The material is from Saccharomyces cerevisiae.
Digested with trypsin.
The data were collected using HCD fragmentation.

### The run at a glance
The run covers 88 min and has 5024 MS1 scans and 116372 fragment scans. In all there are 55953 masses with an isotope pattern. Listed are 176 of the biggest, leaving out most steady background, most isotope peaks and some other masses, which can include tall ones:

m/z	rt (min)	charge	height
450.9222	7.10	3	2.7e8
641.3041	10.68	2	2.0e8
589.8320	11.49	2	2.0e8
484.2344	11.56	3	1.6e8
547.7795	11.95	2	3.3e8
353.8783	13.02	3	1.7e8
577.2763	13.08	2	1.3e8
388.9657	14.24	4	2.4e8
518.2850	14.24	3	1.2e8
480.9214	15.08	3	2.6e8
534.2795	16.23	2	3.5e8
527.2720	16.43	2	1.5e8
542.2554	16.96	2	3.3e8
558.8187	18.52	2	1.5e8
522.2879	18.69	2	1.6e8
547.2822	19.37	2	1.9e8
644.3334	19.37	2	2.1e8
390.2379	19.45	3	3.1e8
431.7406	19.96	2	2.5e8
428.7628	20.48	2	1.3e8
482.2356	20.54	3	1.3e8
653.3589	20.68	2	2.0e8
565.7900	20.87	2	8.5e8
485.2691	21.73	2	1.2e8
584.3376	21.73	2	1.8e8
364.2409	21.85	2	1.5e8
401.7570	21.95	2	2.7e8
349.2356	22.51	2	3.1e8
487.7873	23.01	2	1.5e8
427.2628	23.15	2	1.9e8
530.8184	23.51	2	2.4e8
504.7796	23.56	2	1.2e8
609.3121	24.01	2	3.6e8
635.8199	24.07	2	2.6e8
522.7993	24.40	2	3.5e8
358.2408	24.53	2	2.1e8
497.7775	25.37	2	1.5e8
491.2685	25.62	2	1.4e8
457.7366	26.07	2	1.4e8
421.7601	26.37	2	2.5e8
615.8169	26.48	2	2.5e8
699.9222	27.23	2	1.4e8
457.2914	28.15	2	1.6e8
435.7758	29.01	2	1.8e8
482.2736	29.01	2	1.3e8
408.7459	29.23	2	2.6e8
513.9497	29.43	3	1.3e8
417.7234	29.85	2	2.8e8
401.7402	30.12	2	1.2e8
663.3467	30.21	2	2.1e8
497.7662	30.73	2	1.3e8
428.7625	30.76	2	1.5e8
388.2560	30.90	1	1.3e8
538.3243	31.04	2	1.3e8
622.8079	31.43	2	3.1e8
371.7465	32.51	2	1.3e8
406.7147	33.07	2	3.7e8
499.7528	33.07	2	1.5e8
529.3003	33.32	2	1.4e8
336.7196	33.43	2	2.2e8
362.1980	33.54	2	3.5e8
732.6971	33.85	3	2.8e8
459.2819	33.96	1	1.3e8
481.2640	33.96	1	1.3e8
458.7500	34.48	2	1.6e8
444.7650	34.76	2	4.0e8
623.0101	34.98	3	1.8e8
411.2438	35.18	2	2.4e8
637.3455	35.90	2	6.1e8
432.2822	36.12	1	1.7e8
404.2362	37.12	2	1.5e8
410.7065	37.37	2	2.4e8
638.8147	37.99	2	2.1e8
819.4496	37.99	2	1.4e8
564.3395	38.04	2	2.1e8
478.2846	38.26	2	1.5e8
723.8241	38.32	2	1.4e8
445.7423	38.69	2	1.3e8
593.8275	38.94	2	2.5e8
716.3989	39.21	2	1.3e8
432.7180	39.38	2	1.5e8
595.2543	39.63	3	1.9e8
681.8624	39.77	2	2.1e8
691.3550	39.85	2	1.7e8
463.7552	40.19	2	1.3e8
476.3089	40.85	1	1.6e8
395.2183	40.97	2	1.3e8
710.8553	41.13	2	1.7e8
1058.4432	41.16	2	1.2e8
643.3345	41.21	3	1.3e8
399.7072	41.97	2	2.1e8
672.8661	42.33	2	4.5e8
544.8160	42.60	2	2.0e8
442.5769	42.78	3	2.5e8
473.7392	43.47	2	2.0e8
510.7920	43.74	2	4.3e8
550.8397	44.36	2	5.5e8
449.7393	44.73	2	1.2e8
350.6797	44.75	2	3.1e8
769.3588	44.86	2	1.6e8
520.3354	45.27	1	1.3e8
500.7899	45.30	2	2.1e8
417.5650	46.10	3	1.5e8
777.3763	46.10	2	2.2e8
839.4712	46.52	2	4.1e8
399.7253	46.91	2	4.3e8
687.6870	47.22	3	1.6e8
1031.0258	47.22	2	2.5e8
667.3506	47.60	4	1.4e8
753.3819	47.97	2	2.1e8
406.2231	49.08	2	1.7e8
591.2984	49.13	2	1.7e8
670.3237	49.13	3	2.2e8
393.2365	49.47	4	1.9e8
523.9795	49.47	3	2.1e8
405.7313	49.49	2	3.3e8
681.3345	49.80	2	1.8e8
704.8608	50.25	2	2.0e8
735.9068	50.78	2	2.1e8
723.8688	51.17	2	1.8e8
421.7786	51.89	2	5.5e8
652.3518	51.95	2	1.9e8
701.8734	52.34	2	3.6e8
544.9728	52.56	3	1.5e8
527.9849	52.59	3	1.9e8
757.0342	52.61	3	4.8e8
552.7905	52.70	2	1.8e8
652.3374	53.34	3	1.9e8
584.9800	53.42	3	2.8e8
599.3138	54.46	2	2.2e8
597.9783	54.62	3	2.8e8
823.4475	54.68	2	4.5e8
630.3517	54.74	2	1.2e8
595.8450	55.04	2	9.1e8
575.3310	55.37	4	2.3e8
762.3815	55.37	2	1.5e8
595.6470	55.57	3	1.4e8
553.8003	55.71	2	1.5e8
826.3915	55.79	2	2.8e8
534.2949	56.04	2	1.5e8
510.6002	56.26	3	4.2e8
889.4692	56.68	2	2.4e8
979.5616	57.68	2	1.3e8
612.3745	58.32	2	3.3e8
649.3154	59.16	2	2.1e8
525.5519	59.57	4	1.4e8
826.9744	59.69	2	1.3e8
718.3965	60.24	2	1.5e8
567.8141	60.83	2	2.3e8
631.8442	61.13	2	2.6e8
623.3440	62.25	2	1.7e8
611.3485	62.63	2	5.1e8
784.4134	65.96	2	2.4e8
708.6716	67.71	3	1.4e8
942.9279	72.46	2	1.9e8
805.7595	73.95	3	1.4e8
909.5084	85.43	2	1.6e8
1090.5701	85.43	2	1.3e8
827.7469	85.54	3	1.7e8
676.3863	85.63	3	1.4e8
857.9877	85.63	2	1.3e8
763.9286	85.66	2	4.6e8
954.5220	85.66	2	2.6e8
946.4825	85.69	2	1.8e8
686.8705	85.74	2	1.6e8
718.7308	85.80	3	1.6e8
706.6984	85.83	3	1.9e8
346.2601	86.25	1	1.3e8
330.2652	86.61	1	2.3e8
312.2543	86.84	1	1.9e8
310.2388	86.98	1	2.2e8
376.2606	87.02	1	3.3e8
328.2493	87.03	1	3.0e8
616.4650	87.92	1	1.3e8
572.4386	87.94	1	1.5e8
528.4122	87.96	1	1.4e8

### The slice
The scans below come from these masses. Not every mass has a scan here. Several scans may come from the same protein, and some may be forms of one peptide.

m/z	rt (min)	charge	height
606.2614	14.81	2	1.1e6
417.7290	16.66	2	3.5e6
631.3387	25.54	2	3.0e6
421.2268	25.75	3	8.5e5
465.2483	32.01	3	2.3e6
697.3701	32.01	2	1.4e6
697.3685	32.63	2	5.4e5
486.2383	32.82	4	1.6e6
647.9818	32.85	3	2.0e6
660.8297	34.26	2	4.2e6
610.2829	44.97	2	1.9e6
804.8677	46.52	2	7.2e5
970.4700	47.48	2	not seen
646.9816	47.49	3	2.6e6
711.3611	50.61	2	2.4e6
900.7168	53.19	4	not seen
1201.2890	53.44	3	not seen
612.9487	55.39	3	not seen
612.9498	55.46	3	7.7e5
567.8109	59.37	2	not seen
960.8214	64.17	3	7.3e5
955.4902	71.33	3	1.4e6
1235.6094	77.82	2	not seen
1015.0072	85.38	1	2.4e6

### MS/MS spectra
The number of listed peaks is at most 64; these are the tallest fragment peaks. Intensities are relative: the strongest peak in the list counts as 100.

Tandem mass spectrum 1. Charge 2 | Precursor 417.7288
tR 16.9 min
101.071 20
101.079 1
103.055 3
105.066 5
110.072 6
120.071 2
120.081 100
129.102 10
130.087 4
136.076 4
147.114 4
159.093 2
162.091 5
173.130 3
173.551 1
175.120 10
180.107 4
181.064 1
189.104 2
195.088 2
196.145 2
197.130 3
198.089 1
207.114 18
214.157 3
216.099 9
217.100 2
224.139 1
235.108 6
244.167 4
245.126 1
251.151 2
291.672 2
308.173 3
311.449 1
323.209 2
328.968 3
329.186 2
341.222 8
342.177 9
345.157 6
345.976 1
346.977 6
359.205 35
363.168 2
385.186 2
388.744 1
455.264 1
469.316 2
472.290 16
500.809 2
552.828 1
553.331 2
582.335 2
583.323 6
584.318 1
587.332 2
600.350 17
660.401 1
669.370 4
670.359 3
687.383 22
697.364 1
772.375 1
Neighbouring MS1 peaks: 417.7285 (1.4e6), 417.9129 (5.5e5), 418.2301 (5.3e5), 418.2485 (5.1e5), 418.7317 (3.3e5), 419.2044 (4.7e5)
Candidate peptides:
  FSQIPSR	0.99
Protein: Ubiquinone biosynthesis monooxygenase COQ6, mitochondrial (COQ6, P53318)
Interpreted peaks:
immonium F: 120.081
y3: 359.205
y6: 687.383
immonium Q: 101.071
a2: 207.114
y5: 600.350
y4: 472.290
y1: 175.120
int SQ: 216.099
y3-NH3: 342.177
y5-NH3: 583.323
b3-H2O: 345.157
b2: 235.108
y6-H2O: 669.370
y6-NH3: 670.359
b3: 363.168
y5-H2O^2: 291.672
b2-H2O: 217.100
int SQI: 329.186
y5-H2O: 582.335
y2-NH3: 245.126
int SQ-H2O: 198.089
y4-NH3: 455.264

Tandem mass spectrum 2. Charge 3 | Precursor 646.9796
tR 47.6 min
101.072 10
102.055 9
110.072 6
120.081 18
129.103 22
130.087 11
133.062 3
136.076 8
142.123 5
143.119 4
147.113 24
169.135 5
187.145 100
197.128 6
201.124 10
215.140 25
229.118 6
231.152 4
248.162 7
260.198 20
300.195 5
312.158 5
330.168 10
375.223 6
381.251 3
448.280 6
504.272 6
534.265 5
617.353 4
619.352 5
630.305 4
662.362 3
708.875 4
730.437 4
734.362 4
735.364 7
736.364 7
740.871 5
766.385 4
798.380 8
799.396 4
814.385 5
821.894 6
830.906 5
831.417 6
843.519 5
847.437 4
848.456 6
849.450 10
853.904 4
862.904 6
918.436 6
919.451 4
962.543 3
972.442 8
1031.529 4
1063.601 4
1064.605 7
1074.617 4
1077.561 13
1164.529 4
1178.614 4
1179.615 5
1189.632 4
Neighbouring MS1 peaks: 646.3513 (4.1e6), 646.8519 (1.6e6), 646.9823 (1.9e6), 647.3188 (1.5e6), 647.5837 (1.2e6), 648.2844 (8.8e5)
Candidate peptides:
  TLEDGSM(ox)DTDKLIEDIK	0.99
Protein: Ubiquinone biosynthesis monooxygenase COQ6, mitochondrial (COQ6, P53318)
Interpreted peaks:
a2: 187.145
b2: 215.140
y1: 147.113
y1-H2O: 129.103
y2: 260.198
y1-NH3: 130.087
int DI-CO: 201.124
immonium E: 102.055
y14^2: 798.380
y4: 504.272
y3: 375.223
b2-H2O: 197.128
int DI: 229.118
y15^2: 862.904
y13^2: 740.871
y15-CH4SO^2: 830.906
y14-CH4SO^2: 766.385
y5: 617.353
y15-H2O^2: 853.904
y16^2: 919.451
y9: 1074.617
y10: 1189.632
y6: 730.437

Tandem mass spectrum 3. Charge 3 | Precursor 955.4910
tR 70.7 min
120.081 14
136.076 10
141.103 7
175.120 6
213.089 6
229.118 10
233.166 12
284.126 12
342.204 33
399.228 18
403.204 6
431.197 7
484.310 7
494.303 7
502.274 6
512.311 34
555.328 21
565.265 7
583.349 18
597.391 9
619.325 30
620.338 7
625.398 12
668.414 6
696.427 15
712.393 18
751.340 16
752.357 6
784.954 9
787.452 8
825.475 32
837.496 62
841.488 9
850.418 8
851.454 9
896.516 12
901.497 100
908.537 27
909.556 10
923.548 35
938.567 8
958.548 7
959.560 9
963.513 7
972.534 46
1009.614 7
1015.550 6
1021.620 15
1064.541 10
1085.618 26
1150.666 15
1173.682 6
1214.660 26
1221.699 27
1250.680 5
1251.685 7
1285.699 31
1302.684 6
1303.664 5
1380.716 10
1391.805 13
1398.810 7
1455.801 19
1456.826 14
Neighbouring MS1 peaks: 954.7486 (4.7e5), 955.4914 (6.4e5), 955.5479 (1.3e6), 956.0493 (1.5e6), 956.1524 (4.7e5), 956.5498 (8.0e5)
Candidate peptides:
  FLPTGPIAHLPMPENNATLVWSSSER	0.60
Protein: Ubiquinone biosynthesis monooxygenase COQ6, mitochondrial (COQ6, P53318), if the peptide is right
Interpreted peaks:
y6: 751.340
immonium F: 120.081
a2: 233.166
y9: 1064.541
y7: 850.418
y5: 565.265
y8: 963.513
y1: 175.120

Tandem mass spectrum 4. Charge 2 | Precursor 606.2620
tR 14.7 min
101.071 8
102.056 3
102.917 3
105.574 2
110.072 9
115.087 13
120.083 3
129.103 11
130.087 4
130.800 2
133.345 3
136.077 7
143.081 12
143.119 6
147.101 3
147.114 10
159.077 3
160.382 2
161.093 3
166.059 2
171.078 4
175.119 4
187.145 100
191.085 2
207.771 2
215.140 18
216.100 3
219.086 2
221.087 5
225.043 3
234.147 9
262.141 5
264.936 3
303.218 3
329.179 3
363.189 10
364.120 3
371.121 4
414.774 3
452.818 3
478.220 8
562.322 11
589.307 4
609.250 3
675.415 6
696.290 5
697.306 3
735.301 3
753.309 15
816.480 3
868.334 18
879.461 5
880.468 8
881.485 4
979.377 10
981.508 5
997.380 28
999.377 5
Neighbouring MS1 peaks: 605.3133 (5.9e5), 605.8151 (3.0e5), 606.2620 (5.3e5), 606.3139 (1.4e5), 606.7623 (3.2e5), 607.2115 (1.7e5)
Candidate peptides:
  TLEDGSMDTDK	0.99
Protein: Ubiquinone biosynthesis monooxygenase COQ6, mitochondrial (COQ6, P53318)
Interpreted peaks:
a2: 187.145
y9: 997.380
b2: 215.140
y8: 868.334
y7: 753.309
y1-H2O: 129.103
y1: 147.114
y3: 363.189
y9-H2O: 979.377
y4: 478.220
y2: 262.141
y6: 696.290
y1-NH3: 130.087
y5: 609.250
y7-H2O: 735.301
immonium E: 102.056

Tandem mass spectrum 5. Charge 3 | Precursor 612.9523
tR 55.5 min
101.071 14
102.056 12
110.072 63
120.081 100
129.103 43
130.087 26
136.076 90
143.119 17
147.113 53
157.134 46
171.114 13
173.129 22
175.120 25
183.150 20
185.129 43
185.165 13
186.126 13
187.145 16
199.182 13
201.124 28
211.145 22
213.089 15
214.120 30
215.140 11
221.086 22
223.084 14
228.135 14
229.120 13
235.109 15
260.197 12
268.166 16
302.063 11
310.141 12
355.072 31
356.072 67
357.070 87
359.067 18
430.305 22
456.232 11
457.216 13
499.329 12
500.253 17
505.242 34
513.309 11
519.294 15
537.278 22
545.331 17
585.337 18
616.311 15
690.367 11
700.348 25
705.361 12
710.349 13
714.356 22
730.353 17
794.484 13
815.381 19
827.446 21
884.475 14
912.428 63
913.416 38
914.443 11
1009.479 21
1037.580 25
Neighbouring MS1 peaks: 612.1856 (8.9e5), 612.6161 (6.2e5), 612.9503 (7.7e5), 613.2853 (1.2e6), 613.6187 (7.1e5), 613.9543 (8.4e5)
Candidate peptides:
  LSDFYNSPPDYFTNR at M+1	0.98
Protein: Ubiquinone biosynthesis monooxygenase COQ6, mitochondrial (COQ6, P53318)
Interpreted peaks:
immonium F: 120.081
immonium Y: 136.076
y7: 912.428
y8^2: 505.242
b2: 201.124
y5: 700.348
y1: 175.120
y4: 537.278
a2: 173.129
y8: 1009.479
y6: 815.381
int PPD: 310.141

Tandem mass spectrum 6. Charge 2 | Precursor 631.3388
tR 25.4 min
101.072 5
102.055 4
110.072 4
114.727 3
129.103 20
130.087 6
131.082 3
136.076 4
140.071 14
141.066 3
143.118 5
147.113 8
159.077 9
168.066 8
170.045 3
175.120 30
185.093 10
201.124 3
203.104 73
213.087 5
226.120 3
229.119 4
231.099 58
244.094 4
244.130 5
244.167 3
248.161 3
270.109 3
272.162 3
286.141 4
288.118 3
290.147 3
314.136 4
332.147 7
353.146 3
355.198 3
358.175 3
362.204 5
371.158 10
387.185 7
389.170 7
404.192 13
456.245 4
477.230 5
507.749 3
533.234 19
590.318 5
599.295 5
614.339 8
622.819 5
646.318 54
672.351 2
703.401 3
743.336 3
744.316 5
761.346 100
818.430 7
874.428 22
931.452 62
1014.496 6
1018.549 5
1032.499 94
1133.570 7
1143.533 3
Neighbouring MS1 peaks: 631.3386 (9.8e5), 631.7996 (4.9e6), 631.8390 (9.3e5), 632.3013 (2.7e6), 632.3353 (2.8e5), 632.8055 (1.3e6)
Candidate peptides:
  KDSIDIIDNTK	0.90
Protein: Ubiquinone biosynthesis monooxygenase COQ6, mitochondrial (COQ6, P53318)
Interpreted peaks:
y1-H2O: 129.103
y1: 147.113
y10: 1133.570
y7: 818.430
b9: 1014.496
y1-NH3: 130.087
y5: 590.318
y4: 477.230
b2: 244.130
y3: 362.204
y9: 1018.549
parent-NH3^2: 622.819
b3-NH3: 314.136
y2: 248.161
y6: 703.401
b2-H2O: 226.120
b6: 672.351

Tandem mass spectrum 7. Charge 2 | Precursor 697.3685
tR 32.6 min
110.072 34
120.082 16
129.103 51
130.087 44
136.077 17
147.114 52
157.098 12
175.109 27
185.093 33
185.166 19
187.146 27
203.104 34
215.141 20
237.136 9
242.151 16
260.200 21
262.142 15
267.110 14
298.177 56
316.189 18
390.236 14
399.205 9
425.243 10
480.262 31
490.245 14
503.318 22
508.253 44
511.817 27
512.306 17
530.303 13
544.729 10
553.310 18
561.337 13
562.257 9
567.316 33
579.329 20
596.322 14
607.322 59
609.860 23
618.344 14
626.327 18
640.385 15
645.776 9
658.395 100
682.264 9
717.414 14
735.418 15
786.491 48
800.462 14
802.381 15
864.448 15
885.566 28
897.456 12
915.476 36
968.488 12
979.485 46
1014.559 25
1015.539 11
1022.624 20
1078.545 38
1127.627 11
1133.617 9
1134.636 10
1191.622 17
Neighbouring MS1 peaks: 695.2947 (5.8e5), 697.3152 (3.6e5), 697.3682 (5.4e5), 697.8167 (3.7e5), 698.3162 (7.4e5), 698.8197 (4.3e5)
Candidate peptides:
  TTLVDM(ox)VDLKDK	0.99
Protein: Ubiquinone biosynthesis monooxygenase COQ6, mitochondrial (COQ6, P53318)
Interpreted peaks:
b3-H2O: 298.177
y1: 147.114
y1-H2O: 129.103
y8: 979.485
y1-NH3: 130.087
y9: 1078.545
b2: 203.104
b2-H2O: 185.093
a2: 175.109
y9-CH4SO: 1014.559
y4: 503.318
b3: 316.189
y10: 1191.622
y7: 864.448
y2: 262.142
y3: 390.236
y5: 618.344
y6: 717.414
y10^2: 596.322
y8^2: 490.245

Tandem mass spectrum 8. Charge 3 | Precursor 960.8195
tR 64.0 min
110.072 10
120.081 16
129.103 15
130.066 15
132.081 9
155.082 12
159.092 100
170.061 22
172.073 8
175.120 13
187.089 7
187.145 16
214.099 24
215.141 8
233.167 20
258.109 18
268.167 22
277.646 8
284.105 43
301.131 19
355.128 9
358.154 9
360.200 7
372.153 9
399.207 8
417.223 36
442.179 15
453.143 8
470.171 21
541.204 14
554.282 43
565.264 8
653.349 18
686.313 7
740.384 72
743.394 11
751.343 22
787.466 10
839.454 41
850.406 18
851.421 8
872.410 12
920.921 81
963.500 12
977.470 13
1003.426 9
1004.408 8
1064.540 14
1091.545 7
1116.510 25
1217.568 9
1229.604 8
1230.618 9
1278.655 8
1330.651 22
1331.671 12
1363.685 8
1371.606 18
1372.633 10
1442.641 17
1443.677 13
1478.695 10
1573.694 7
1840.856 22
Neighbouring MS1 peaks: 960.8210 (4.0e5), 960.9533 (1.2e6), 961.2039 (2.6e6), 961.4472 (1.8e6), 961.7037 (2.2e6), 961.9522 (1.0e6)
Candidate peptides:
  FLPTGPIAHLPM(ox)PENNATLVWSSSER	0.90
Protein: Ubiquinone biosynthesis monooxygenase COQ6, mitochondrial (COQ6, P53318)
Interpreted peaks:
immonium W: 159.092
int GPI: 268.167
y6: 751.343
a2: 233.167
y7: 850.406
immonium F: 120.081
y9: 1064.540
y1: 175.120
y8: 963.500
immonium H: 110.072
y5: 565.264
y12: 1363.685

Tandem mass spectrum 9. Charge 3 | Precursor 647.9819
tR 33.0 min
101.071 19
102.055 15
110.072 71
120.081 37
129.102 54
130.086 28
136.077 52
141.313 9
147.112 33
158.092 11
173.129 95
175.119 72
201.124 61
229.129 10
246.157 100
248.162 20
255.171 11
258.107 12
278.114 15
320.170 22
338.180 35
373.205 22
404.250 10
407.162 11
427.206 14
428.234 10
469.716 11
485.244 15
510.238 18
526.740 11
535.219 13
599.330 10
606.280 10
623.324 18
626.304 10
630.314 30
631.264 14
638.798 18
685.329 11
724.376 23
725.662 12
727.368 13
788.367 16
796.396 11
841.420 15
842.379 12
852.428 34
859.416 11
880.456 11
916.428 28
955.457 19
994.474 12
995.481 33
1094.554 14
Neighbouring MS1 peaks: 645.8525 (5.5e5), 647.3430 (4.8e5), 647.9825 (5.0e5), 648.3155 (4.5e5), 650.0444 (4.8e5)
Candidate peptides:
  SIHFLENNAGATLM(ox)HDR	0.99
Protein: Ubiquinone biosynthesis monooxygenase COQ6, mitochondrial (COQ6, P53318)
Interpreted peaks:
a2: 173.129
y1: 175.119
immonium H: 110.072
b2: 201.124
immonium F: 120.081
b3: 338.180
y8-CH4SO: 852.428
y8: 916.428
y6-CH4SO: 724.376
b3-H2O: 320.170
b8: 955.457
y5-CH4SO: 623.324
y4-CH4SO: 510.238
y6: 788.367
b4: 485.244
b7: 841.420
immonium E: 102.055
y3: 427.206
b6: 727.368
y7-NH3: 842.379
b8-NH3^2: 469.716
y7: 859.416
y1-NH3: 158.092

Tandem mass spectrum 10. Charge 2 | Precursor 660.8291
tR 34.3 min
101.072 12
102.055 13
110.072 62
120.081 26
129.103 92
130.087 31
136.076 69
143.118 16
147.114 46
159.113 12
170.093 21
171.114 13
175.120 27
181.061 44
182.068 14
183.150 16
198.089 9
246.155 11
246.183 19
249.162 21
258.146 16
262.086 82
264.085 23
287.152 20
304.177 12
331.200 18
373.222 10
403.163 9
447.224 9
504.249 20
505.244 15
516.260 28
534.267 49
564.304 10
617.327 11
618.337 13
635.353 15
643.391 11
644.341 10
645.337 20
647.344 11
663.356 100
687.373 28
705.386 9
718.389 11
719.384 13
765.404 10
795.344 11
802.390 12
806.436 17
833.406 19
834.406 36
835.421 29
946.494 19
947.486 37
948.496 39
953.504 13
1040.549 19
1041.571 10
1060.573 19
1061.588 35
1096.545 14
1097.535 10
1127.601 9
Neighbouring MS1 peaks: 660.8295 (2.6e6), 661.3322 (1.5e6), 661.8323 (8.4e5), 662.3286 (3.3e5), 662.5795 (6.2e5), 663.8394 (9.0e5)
Candidate peptides:
  NM(ox)IIDTLGGNEK	0.99
Protein: Ubiquinone biosynthesis monooxygenase COQ6, mitochondrial (COQ6, P53318)
Interpreted peaks:
y1-H2O: 129.103
b2: 262.086
y1: 147.114
y1-NH3: 130.087
y5: 504.249
y8: 833.406
y9: 946.494
y2-H2O: 258.146
immonium E: 102.055
y6: 617.327
y7: 718.389
y10-H2O: 1041.571
b2-CH4SO: 198.089
y4: 447.224

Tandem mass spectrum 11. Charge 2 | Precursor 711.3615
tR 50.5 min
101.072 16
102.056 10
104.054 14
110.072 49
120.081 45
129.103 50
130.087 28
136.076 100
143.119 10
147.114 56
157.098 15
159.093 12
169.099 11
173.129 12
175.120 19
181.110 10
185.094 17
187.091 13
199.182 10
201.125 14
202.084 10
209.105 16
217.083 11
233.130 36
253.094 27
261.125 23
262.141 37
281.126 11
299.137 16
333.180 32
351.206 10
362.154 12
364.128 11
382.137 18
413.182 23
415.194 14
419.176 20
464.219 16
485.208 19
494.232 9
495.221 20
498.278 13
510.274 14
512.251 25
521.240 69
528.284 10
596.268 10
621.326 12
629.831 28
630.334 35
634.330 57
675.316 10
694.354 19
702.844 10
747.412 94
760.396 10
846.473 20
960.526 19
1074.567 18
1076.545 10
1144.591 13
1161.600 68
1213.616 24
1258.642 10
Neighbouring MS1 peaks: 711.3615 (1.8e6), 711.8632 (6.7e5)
Candidate peptides:
  YPSNNVLLGMADK	0.99
Protein: Ubiquinone biosynthesis monooxygenase COQ6, mitochondrial (COQ6, P53318)
Interpreted peaks:
immonium Y: 136.076
y7: 747.412
y5: 521.240
y11: 1161.600
y6: 634.330
y1: 147.114
y1-H2O: 129.103
y2: 262.141
a2: 233.130
y12^2 13C: 630.334
y3: 333.180
y1-NH3: 130.087
y12^2: 629.831
int PSNNV: 512.251
b2: 261.125
int PSNN: 413.182
y8: 846.473
y9: 960.526
y10: 1074.567
int PS: 185.094
int PSN: 299.137
y4: 464.219
int PS-CO: 157.098
immonium M: 104.054
int SNNV: 415.194
int PSN-H2O: 281.126
y12: 1258.642
b6: 675.316
parent-NH3^2: 702.844
int SN: 202.084

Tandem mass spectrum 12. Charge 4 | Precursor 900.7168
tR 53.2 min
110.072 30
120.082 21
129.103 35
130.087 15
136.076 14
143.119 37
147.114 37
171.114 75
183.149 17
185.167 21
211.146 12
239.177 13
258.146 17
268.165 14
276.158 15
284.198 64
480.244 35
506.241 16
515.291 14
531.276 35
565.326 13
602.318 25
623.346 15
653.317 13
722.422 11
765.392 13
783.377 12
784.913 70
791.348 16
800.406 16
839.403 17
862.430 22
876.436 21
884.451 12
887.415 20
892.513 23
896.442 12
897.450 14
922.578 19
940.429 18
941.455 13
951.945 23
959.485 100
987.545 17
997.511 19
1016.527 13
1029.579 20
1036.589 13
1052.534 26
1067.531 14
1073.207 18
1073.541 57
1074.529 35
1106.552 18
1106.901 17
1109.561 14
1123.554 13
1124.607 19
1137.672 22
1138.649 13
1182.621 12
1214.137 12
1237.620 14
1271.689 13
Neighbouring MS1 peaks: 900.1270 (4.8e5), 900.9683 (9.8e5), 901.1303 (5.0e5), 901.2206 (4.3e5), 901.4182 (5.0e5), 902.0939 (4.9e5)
Candidate peptides:
  VALVGDAAHTTHPLAGQGLNM(ox)GQTDVHGLVYALEK	0.90
Protein: Ubiquinone biosynthesis monooxygenase COQ6, mitochondrial (COQ6, P53318)
Interpreted peaks:
b2: 171.114
b3: 284.198
y20^2: 1073.541
a2: 143.119
y1: 147.114
y1-H2O: 129.103
immonium H: 110.072
y8: 892.513
y9: 1029.579
y16-NH3^2: 887.415
y31^3: 1073.207
y2-H2O: 258.146
y5: 623.346
y1-NH3: 130.087
y2: 276.158
immonium Y: 136.076
y9^2: 515.291
y14^2: 765.392
parent-NH3^4: 896.442
y23^2: 1214.137
y6: 722.422
Further peaks fit a co-eluting peptide: RPIELTLVNTPNSNNVTADFPSM(ox)R/3 at m/z 901.47, with y4 506.241, b8 922.578, y8 940.429, b10 1137.672

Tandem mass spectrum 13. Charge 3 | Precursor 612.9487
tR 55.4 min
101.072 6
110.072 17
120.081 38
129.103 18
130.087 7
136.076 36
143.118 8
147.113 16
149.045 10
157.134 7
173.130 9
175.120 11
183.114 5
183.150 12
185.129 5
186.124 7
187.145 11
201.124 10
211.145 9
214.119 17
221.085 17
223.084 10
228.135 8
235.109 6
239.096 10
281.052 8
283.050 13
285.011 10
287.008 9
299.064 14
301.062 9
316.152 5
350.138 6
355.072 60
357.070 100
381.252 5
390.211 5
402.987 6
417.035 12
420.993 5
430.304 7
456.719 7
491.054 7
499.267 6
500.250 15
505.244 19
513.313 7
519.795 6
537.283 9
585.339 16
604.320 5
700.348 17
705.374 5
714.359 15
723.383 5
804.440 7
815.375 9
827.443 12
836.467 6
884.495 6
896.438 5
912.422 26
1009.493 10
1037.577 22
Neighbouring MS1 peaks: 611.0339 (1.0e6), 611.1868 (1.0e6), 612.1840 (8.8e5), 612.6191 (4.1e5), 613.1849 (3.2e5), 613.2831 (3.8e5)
Candidate peptides:
  LSDFYNSPPDYFTNR at M+1	0.95
Protein: Ubiquinone biosynthesis monooxygenase COQ6, mitochondrial (COQ6, P53318)
Interpreted peaks:
immonium F: 120.081
immonium Y: 136.076
y7: 912.422
y8^2: 505.244
y5: 700.348
y1: 175.120
y8: 1009.493
b2: 201.124
y4: 537.283
a2: 173.130
y6: 815.375
y7^2: 456.719
int SDF: 350.138
b3: 316.152
y3: 390.211
b2-H2O: 183.114

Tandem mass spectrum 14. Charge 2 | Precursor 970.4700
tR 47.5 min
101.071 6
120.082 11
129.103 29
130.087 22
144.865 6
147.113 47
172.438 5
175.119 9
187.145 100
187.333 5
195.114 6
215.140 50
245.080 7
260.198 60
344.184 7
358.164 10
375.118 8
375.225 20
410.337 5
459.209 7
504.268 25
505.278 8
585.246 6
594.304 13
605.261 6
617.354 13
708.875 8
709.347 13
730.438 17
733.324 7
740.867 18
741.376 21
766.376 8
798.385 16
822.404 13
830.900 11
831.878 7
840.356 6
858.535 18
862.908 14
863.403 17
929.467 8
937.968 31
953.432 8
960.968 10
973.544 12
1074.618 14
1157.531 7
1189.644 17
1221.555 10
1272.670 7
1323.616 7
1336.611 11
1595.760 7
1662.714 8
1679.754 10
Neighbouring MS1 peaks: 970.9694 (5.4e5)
Candidate peptides:
  TLEDGSM(ox)DTDKLIEDIK at M+1	0.99
Protein: Ubiquinone biosynthesis monooxygenase COQ6, mitochondrial (COQ6, P53318)
Interpreted peaks:
a2: 187.145
y2: 260.198
b2: 215.140
y1: 147.113
parent-CH4SO^2: 937.968
y1-H2O: 129.103
y4: 504.268
y1-NH3: 130.087
y3: 375.225
y7: 858.535
y13^2: 740.867
y15^2 13C: 863.403
y10: 1189.644
y6: 730.438
y14^2: 798.385
y9: 1074.618
y15^2: 862.908
y5: 617.354
y15-CH4SO^2: 830.900
parent-H2O^2: 960.968
int LED: 358.164
b15: 1679.754
b15-NH3: 1662.714
b3: 344.184
y14: 1595.760
y11-CH4SO: 1272.670
b4: 459.209
int ED: 245.080
b11^2: 605.261
b6-H2O: 585.246

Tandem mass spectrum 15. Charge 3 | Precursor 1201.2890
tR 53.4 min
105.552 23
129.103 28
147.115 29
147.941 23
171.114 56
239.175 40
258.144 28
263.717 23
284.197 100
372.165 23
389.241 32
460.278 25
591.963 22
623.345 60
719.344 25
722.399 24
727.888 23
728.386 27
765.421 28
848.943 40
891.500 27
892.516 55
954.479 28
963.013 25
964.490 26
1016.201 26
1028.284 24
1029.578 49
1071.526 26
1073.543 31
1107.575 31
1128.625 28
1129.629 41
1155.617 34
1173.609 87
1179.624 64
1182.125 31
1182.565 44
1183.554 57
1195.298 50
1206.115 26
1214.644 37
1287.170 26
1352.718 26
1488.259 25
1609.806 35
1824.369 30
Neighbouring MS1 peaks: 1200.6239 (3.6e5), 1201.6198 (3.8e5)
Candidate peptides:
  VALVGDAAHTTHPLAGQGLNM(ox)GQTDVHGLVYALEK at M+2	0.75
  VALVGDAAHTTHPLAGQGLN(deam)M(ox)GQTDVHGLVYALEK at M+1	0.10
The extra dalton could be deamidation or an isotope peak.
Protein: Ubiquinone biosynthesis monooxygenase COQ6, mitochondrial (COQ6, P53318)
Interpreted peaks for the leading candidate:
b3: 284.197
b12: 1173.609
y5: 623.345
b2: 171.114
y8: 892.516
y9: 1029.578
y10 13C: 1129.629
b18^2: 848.943
y3: 389.241
y20^2: 1073.543
y1: 147.115
y1-H2O: 129.103
y10: 1128.625
y2-H2O: 258.144
y13-NH3^2: 728.386
y4: 460.278
y6: 722.399
b15^2: 727.888

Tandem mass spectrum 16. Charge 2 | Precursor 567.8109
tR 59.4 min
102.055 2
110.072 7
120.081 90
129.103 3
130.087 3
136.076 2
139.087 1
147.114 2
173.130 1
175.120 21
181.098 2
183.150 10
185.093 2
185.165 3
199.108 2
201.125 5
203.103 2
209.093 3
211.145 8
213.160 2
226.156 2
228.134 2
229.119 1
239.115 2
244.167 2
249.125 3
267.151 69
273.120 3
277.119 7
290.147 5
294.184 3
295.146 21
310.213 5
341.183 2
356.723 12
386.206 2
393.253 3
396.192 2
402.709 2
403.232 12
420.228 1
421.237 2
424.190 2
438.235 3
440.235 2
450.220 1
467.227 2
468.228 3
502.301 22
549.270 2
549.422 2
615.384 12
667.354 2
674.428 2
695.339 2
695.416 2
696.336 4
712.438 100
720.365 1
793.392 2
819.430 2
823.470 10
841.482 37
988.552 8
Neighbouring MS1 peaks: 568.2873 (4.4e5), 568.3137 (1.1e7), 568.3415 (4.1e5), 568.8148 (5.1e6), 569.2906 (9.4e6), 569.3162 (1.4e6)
Compared with scan 7, the neutral mass is about 259.12 Da lighter. The peaks in common include scan 7's b2 and y1. Moved by the same mass: that scan's y8 to 720.365 (y6 here), y9 to 819.430 (y7 here).
Candidate peptides:
  TTLVDMVDLK	0.90
Protein: Ubiquinone biosynthesis monooxygenase COQ6, mitochondrial (COQ6, P53318)
Interpreted peaks:
y1-H2O: 129.103
y1-NH3: 130.087
y1: 147.114
y7: 819.430
b2: 203.103
b2-H2O: 185.093
y6: 720.365
Further peaks fit a co-eluting peptide: FFEPIVIDR/2 at m/z 568.31, with y1 175.120, y2 290.147, b2 295.146, y3 403.232, b3 424.190, y4 502.301, y5 615.384, y6 712.438, y7 841.482, y8 988.552

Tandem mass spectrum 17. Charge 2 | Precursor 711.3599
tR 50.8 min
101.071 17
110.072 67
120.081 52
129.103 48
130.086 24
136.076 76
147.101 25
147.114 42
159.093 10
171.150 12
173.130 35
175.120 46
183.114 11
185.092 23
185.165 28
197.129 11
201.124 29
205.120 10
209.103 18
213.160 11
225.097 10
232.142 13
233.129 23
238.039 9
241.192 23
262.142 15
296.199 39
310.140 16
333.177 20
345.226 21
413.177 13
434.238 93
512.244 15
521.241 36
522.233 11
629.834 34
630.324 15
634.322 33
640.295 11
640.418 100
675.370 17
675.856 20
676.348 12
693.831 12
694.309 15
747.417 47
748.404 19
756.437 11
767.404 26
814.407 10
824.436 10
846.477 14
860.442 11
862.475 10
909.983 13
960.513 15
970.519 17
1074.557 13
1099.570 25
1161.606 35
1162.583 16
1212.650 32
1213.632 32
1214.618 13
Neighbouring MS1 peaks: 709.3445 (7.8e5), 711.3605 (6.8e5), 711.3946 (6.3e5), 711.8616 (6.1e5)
Same precursor as scan 11 and at about the same time. Recurring here: that scan's y5, y6, y7, y8, y9, y10, y11 and y12^2.
Candidate peptides:
  YPSNNVLLGMADK	0.99
Protein: Ubiquinone biosynthesis monooxygenase COQ6, mitochondrial (COQ6, P53318)
Interpreted peaks:
immonium Y: 136.076
y1-H2O: 129.103
y7: 747.417
y1: 147.114
y5: 521.241
y11: 1161.606
y12^2: 629.834
y6: 634.322
y1-NH3: 130.086
a2: 233.129
y3: 333.177
y9: 960.513
y2: 262.142
y8: 846.477
y10: 1074.557
int PSNN: 413.177

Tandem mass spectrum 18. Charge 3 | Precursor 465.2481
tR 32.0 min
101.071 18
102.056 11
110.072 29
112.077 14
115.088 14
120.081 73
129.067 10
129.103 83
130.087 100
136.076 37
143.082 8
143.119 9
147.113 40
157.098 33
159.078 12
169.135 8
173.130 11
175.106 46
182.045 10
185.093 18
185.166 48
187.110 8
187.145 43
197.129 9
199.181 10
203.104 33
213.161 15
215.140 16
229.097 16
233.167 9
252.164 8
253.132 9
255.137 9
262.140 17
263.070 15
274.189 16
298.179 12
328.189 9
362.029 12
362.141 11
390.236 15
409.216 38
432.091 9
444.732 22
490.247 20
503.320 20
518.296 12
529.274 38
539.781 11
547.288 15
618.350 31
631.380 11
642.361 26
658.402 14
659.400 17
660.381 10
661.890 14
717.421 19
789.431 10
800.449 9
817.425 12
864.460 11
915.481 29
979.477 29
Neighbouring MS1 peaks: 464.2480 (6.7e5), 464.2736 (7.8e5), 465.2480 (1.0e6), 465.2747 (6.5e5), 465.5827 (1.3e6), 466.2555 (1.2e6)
The same neutral mass as scan 7, in a different charge state. Shared peaks include scan 7's y2, y3, y4, y5, y6, y7, y8 and y8^2.
Candidate peptides:
  TTLVDM(ox)VDLKDK	0.99
Protein: Ubiquinone biosynthesis monooxygenase COQ6, mitochondrial (COQ6, P53318)
Interpreted peaks:
y1-NH3: 130.087
y1-H2O: 129.103
a2: 175.106
y1: 147.113
b2: 203.104
y5: 618.350
y8: 979.477
y8-CH4SO: 915.481
y4: 503.320
y8^2: 490.247
y6: 717.421
b2-H2O: 185.093
y2: 262.140
y3: 390.236
b3-H2O: 298.179
y7: 864.460
y9^2: 539.781
int VDM(ox): 362.141
int LVD: 328.189
y3-NH3^2: 187.110
y4^2: 252.164

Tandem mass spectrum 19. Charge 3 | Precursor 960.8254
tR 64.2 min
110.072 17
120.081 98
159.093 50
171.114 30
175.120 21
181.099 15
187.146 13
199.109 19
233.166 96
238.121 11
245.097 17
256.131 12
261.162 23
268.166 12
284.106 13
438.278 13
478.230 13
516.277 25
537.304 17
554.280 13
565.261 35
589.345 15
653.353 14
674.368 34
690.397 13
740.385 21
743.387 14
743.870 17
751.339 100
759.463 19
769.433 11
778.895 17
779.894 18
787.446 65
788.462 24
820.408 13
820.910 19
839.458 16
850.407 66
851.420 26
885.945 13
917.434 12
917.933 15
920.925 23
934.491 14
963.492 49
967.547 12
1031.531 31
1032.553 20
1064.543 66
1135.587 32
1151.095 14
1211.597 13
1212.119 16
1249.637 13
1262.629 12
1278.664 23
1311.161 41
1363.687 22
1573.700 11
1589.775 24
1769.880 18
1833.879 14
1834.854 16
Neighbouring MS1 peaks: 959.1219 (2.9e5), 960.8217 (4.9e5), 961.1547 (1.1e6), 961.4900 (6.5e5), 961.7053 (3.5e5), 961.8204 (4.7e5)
The same precursor as scan 8 and at about the same time. The peaks in common include that scan's y1, y5, y6, y7, y8, y9 and y12.
Candidate peptides:
  FLPTGPIAHLPM(ox)PENNATLVWSSSER	0.99
Protein: Ubiquinone biosynthesis monooxygenase COQ6, mitochondrial (COQ6, P53318)
Interpreted peaks:
y6: 751.339
immonium F: 120.081
a2: 233.166
y9: 1064.543
y7: 850.407
immonium W: 159.093
y8: 963.492
y5: 565.261
y10: 1135.587
int PT-CO: 171.114
b5: 516.277
y14: 1589.775
b2: 261.162
y12: 1363.687
y1: 175.120
int PT: 199.109
int PM(ox): 245.097
int PTGPIA: 537.304
immonium H: 110.072
y16^2 13C: 917.933
int PT-H2O: 181.099
y16: 1833.879
y4: 478.230
y11: 1249.637
y22^2: 1211.597
y16^2: 917.434
int GPI: 268.166
int PTG: 256.131
int PTG-H2O: 238.121

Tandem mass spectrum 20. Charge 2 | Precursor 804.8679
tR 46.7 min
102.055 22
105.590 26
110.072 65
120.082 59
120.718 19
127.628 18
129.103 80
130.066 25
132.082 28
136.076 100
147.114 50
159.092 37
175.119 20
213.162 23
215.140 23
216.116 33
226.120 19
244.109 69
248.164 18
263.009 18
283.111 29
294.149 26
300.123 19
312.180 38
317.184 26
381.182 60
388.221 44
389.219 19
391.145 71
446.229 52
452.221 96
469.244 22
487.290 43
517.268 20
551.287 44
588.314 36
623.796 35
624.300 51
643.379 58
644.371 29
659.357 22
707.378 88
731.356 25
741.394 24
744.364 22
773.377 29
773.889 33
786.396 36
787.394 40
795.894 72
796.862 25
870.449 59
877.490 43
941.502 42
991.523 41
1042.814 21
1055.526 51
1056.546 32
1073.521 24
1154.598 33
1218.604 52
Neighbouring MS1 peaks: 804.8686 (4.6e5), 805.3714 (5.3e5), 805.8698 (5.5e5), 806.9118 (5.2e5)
Candidate peptides:
  GWM(ox)YNAYGVVASM(ox)K	0.99
Protein: Ubiquinone biosynthesis monooxygenase COQ6, mitochondrial (COQ6, P53318)
Interpreted peaks:
immonium Y: 136.076
y4: 452.221
y7: 707.378
y1-H2O: 129.103
b3: 391.145
b2: 244.109
y3: 381.182
y8: 870.449
y7-CH4SO: 643.379
y11: 1218.604
y10: 1055.526
y1: 147.114
y4-CH4SO: 388.221
y5: 551.287
y5-CH4SO: 487.290
y10-CH4SO: 991.523
immonium W: 159.092
a2: 216.116
y2: 294.149
y3-CH4SO: 317.184

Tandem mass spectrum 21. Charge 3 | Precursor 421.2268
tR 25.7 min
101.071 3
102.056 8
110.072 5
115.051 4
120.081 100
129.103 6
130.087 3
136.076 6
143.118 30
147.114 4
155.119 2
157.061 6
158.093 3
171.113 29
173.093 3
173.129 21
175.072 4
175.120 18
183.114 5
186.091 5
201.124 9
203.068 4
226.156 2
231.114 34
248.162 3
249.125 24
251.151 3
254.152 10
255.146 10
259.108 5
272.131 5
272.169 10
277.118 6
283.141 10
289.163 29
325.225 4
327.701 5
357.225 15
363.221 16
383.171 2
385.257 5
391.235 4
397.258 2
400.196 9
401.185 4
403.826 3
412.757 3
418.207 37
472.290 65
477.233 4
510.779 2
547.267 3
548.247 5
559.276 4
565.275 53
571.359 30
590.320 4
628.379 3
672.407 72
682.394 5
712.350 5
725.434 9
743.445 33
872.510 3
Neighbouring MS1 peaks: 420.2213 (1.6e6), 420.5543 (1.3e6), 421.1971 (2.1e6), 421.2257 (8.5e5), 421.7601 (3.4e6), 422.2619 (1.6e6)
Same neutral mass as scan 6, at another charge and at about the same time. Recurring here: that scan's y1, y2, y4 and y5.
Candidate peptides:
  KDSIDIIDNTK	0.90
Protein: Ubiquinone biosynthesis monooxygenase COQ6, mitochondrial (COQ6, P53318)
Interpreted peaks:
y1-H2O: 129.103
y4: 477.233
y1: 147.114
y5: 590.320
b5: 559.276
y2: 248.162
y3-NH3^2: 173.093
y1-NH3: 130.087
Further peaks fit a co-eluting peptide: VATVSLPR/2 at m/z 421.76, with b2 171.113, y1 175.120, y3 385.257, y4 472.290, y5 571.359, y6 672.407, y7 743.445

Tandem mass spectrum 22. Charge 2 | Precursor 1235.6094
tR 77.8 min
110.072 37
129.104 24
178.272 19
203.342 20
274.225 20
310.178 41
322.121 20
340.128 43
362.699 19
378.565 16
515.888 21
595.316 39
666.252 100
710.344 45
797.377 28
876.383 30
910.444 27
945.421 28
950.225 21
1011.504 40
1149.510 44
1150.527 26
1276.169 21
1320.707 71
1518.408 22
Candidate peptides:
  HSDPNDPLSWPLVTLSN(deam)GEVYK at M+1	0.90
Protein: Ubiquinone biosynthesis monooxygenase COQ6, mitochondrial (COQ6, P53318)
Interpreted peaks:
b6: 666.252
y12: 1320.707
y6: 710.344
b10: 1149.510
b3: 340.128
y2: 310.178
y9: 1011.504
y5: 595.316
immonium H: 110.072
b8: 876.383
y7: 797.377
b9-H2O: 945.421
y8: 910.444
y1-H2O: 129.104
b3-H2O: 322.121

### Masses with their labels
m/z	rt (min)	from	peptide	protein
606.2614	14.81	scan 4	TLEDGSMDTDK	COQ6
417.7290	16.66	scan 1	FSQIPSR	COQ6
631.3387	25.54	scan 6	KDSIDIIDNTK	COQ6
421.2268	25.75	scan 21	KDSIDIIDNTK	COQ6
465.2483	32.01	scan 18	TTLVDM(ox)VDLKDK	COQ6
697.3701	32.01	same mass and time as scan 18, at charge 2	TTLVDM(ox)VDLKDK	COQ6
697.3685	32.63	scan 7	TTLVDM(ox)VDLKDK	COQ6
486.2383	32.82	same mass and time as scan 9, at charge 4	SIHFLENNAGATLM(ox)HDR	COQ6
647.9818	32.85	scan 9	SIHFLENNAGATLM(ox)HDR	COQ6
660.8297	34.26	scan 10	NM(ox)IIDTLGGNEK	COQ6
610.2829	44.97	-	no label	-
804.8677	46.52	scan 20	GWM(ox)YNAYGVVASM(ox)K	COQ6
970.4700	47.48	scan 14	TLEDGSM(ox)DTDKLIEDIK at M+1	COQ6
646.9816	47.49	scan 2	TLEDGSM(ox)DTDKLIEDIK	COQ6
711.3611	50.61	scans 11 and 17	YPSNNVLLGMADK	COQ6
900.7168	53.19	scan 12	VALVGDAAHTTHPLAGQGLNM(ox)GQTDVHGLVYALEK	COQ6
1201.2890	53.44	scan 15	VALVGDAAHTTHPLAGQGLNM(ox)GQTDVHGLVYALEK at M+2 (uncertain)	COQ6
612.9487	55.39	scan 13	LSDFYNSPPDYFTNR at M+1	COQ6
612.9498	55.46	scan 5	LSDFYNSPPDYFTNR at M+1	COQ6
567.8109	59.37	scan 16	TTLVDMVDLK	COQ6
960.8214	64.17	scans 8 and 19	FLPTGPIAHLPM(ox)PENNATLVWSSSER	COQ6
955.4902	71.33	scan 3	FLPTGPIAHLPMPENNATLVWSSSER (uncertain)	COQ6, if the peptide is right
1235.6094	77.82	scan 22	HSDPNDPLSWPLVTLSN(deam)GEVYK at M+1	COQ6
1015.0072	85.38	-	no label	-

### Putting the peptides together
- Scans 1, 2, 4, 5, 6, 7, 8, 9, 10, 11, 12, 13, 14, 15, 16, 17, 18, 19, 20, 21 and 22: 14 peptides of Ubiquinone biosynthesis monooxygenase COQ6, mitochondrial (COQ6, P53318). These scans cover residues 57-83, 91-107, 156-166, 172-193, 210-230, 244-269, 303-319, 369-403, 425-437 and 468-479 of its 479 residues. Scan 3 may belong here too.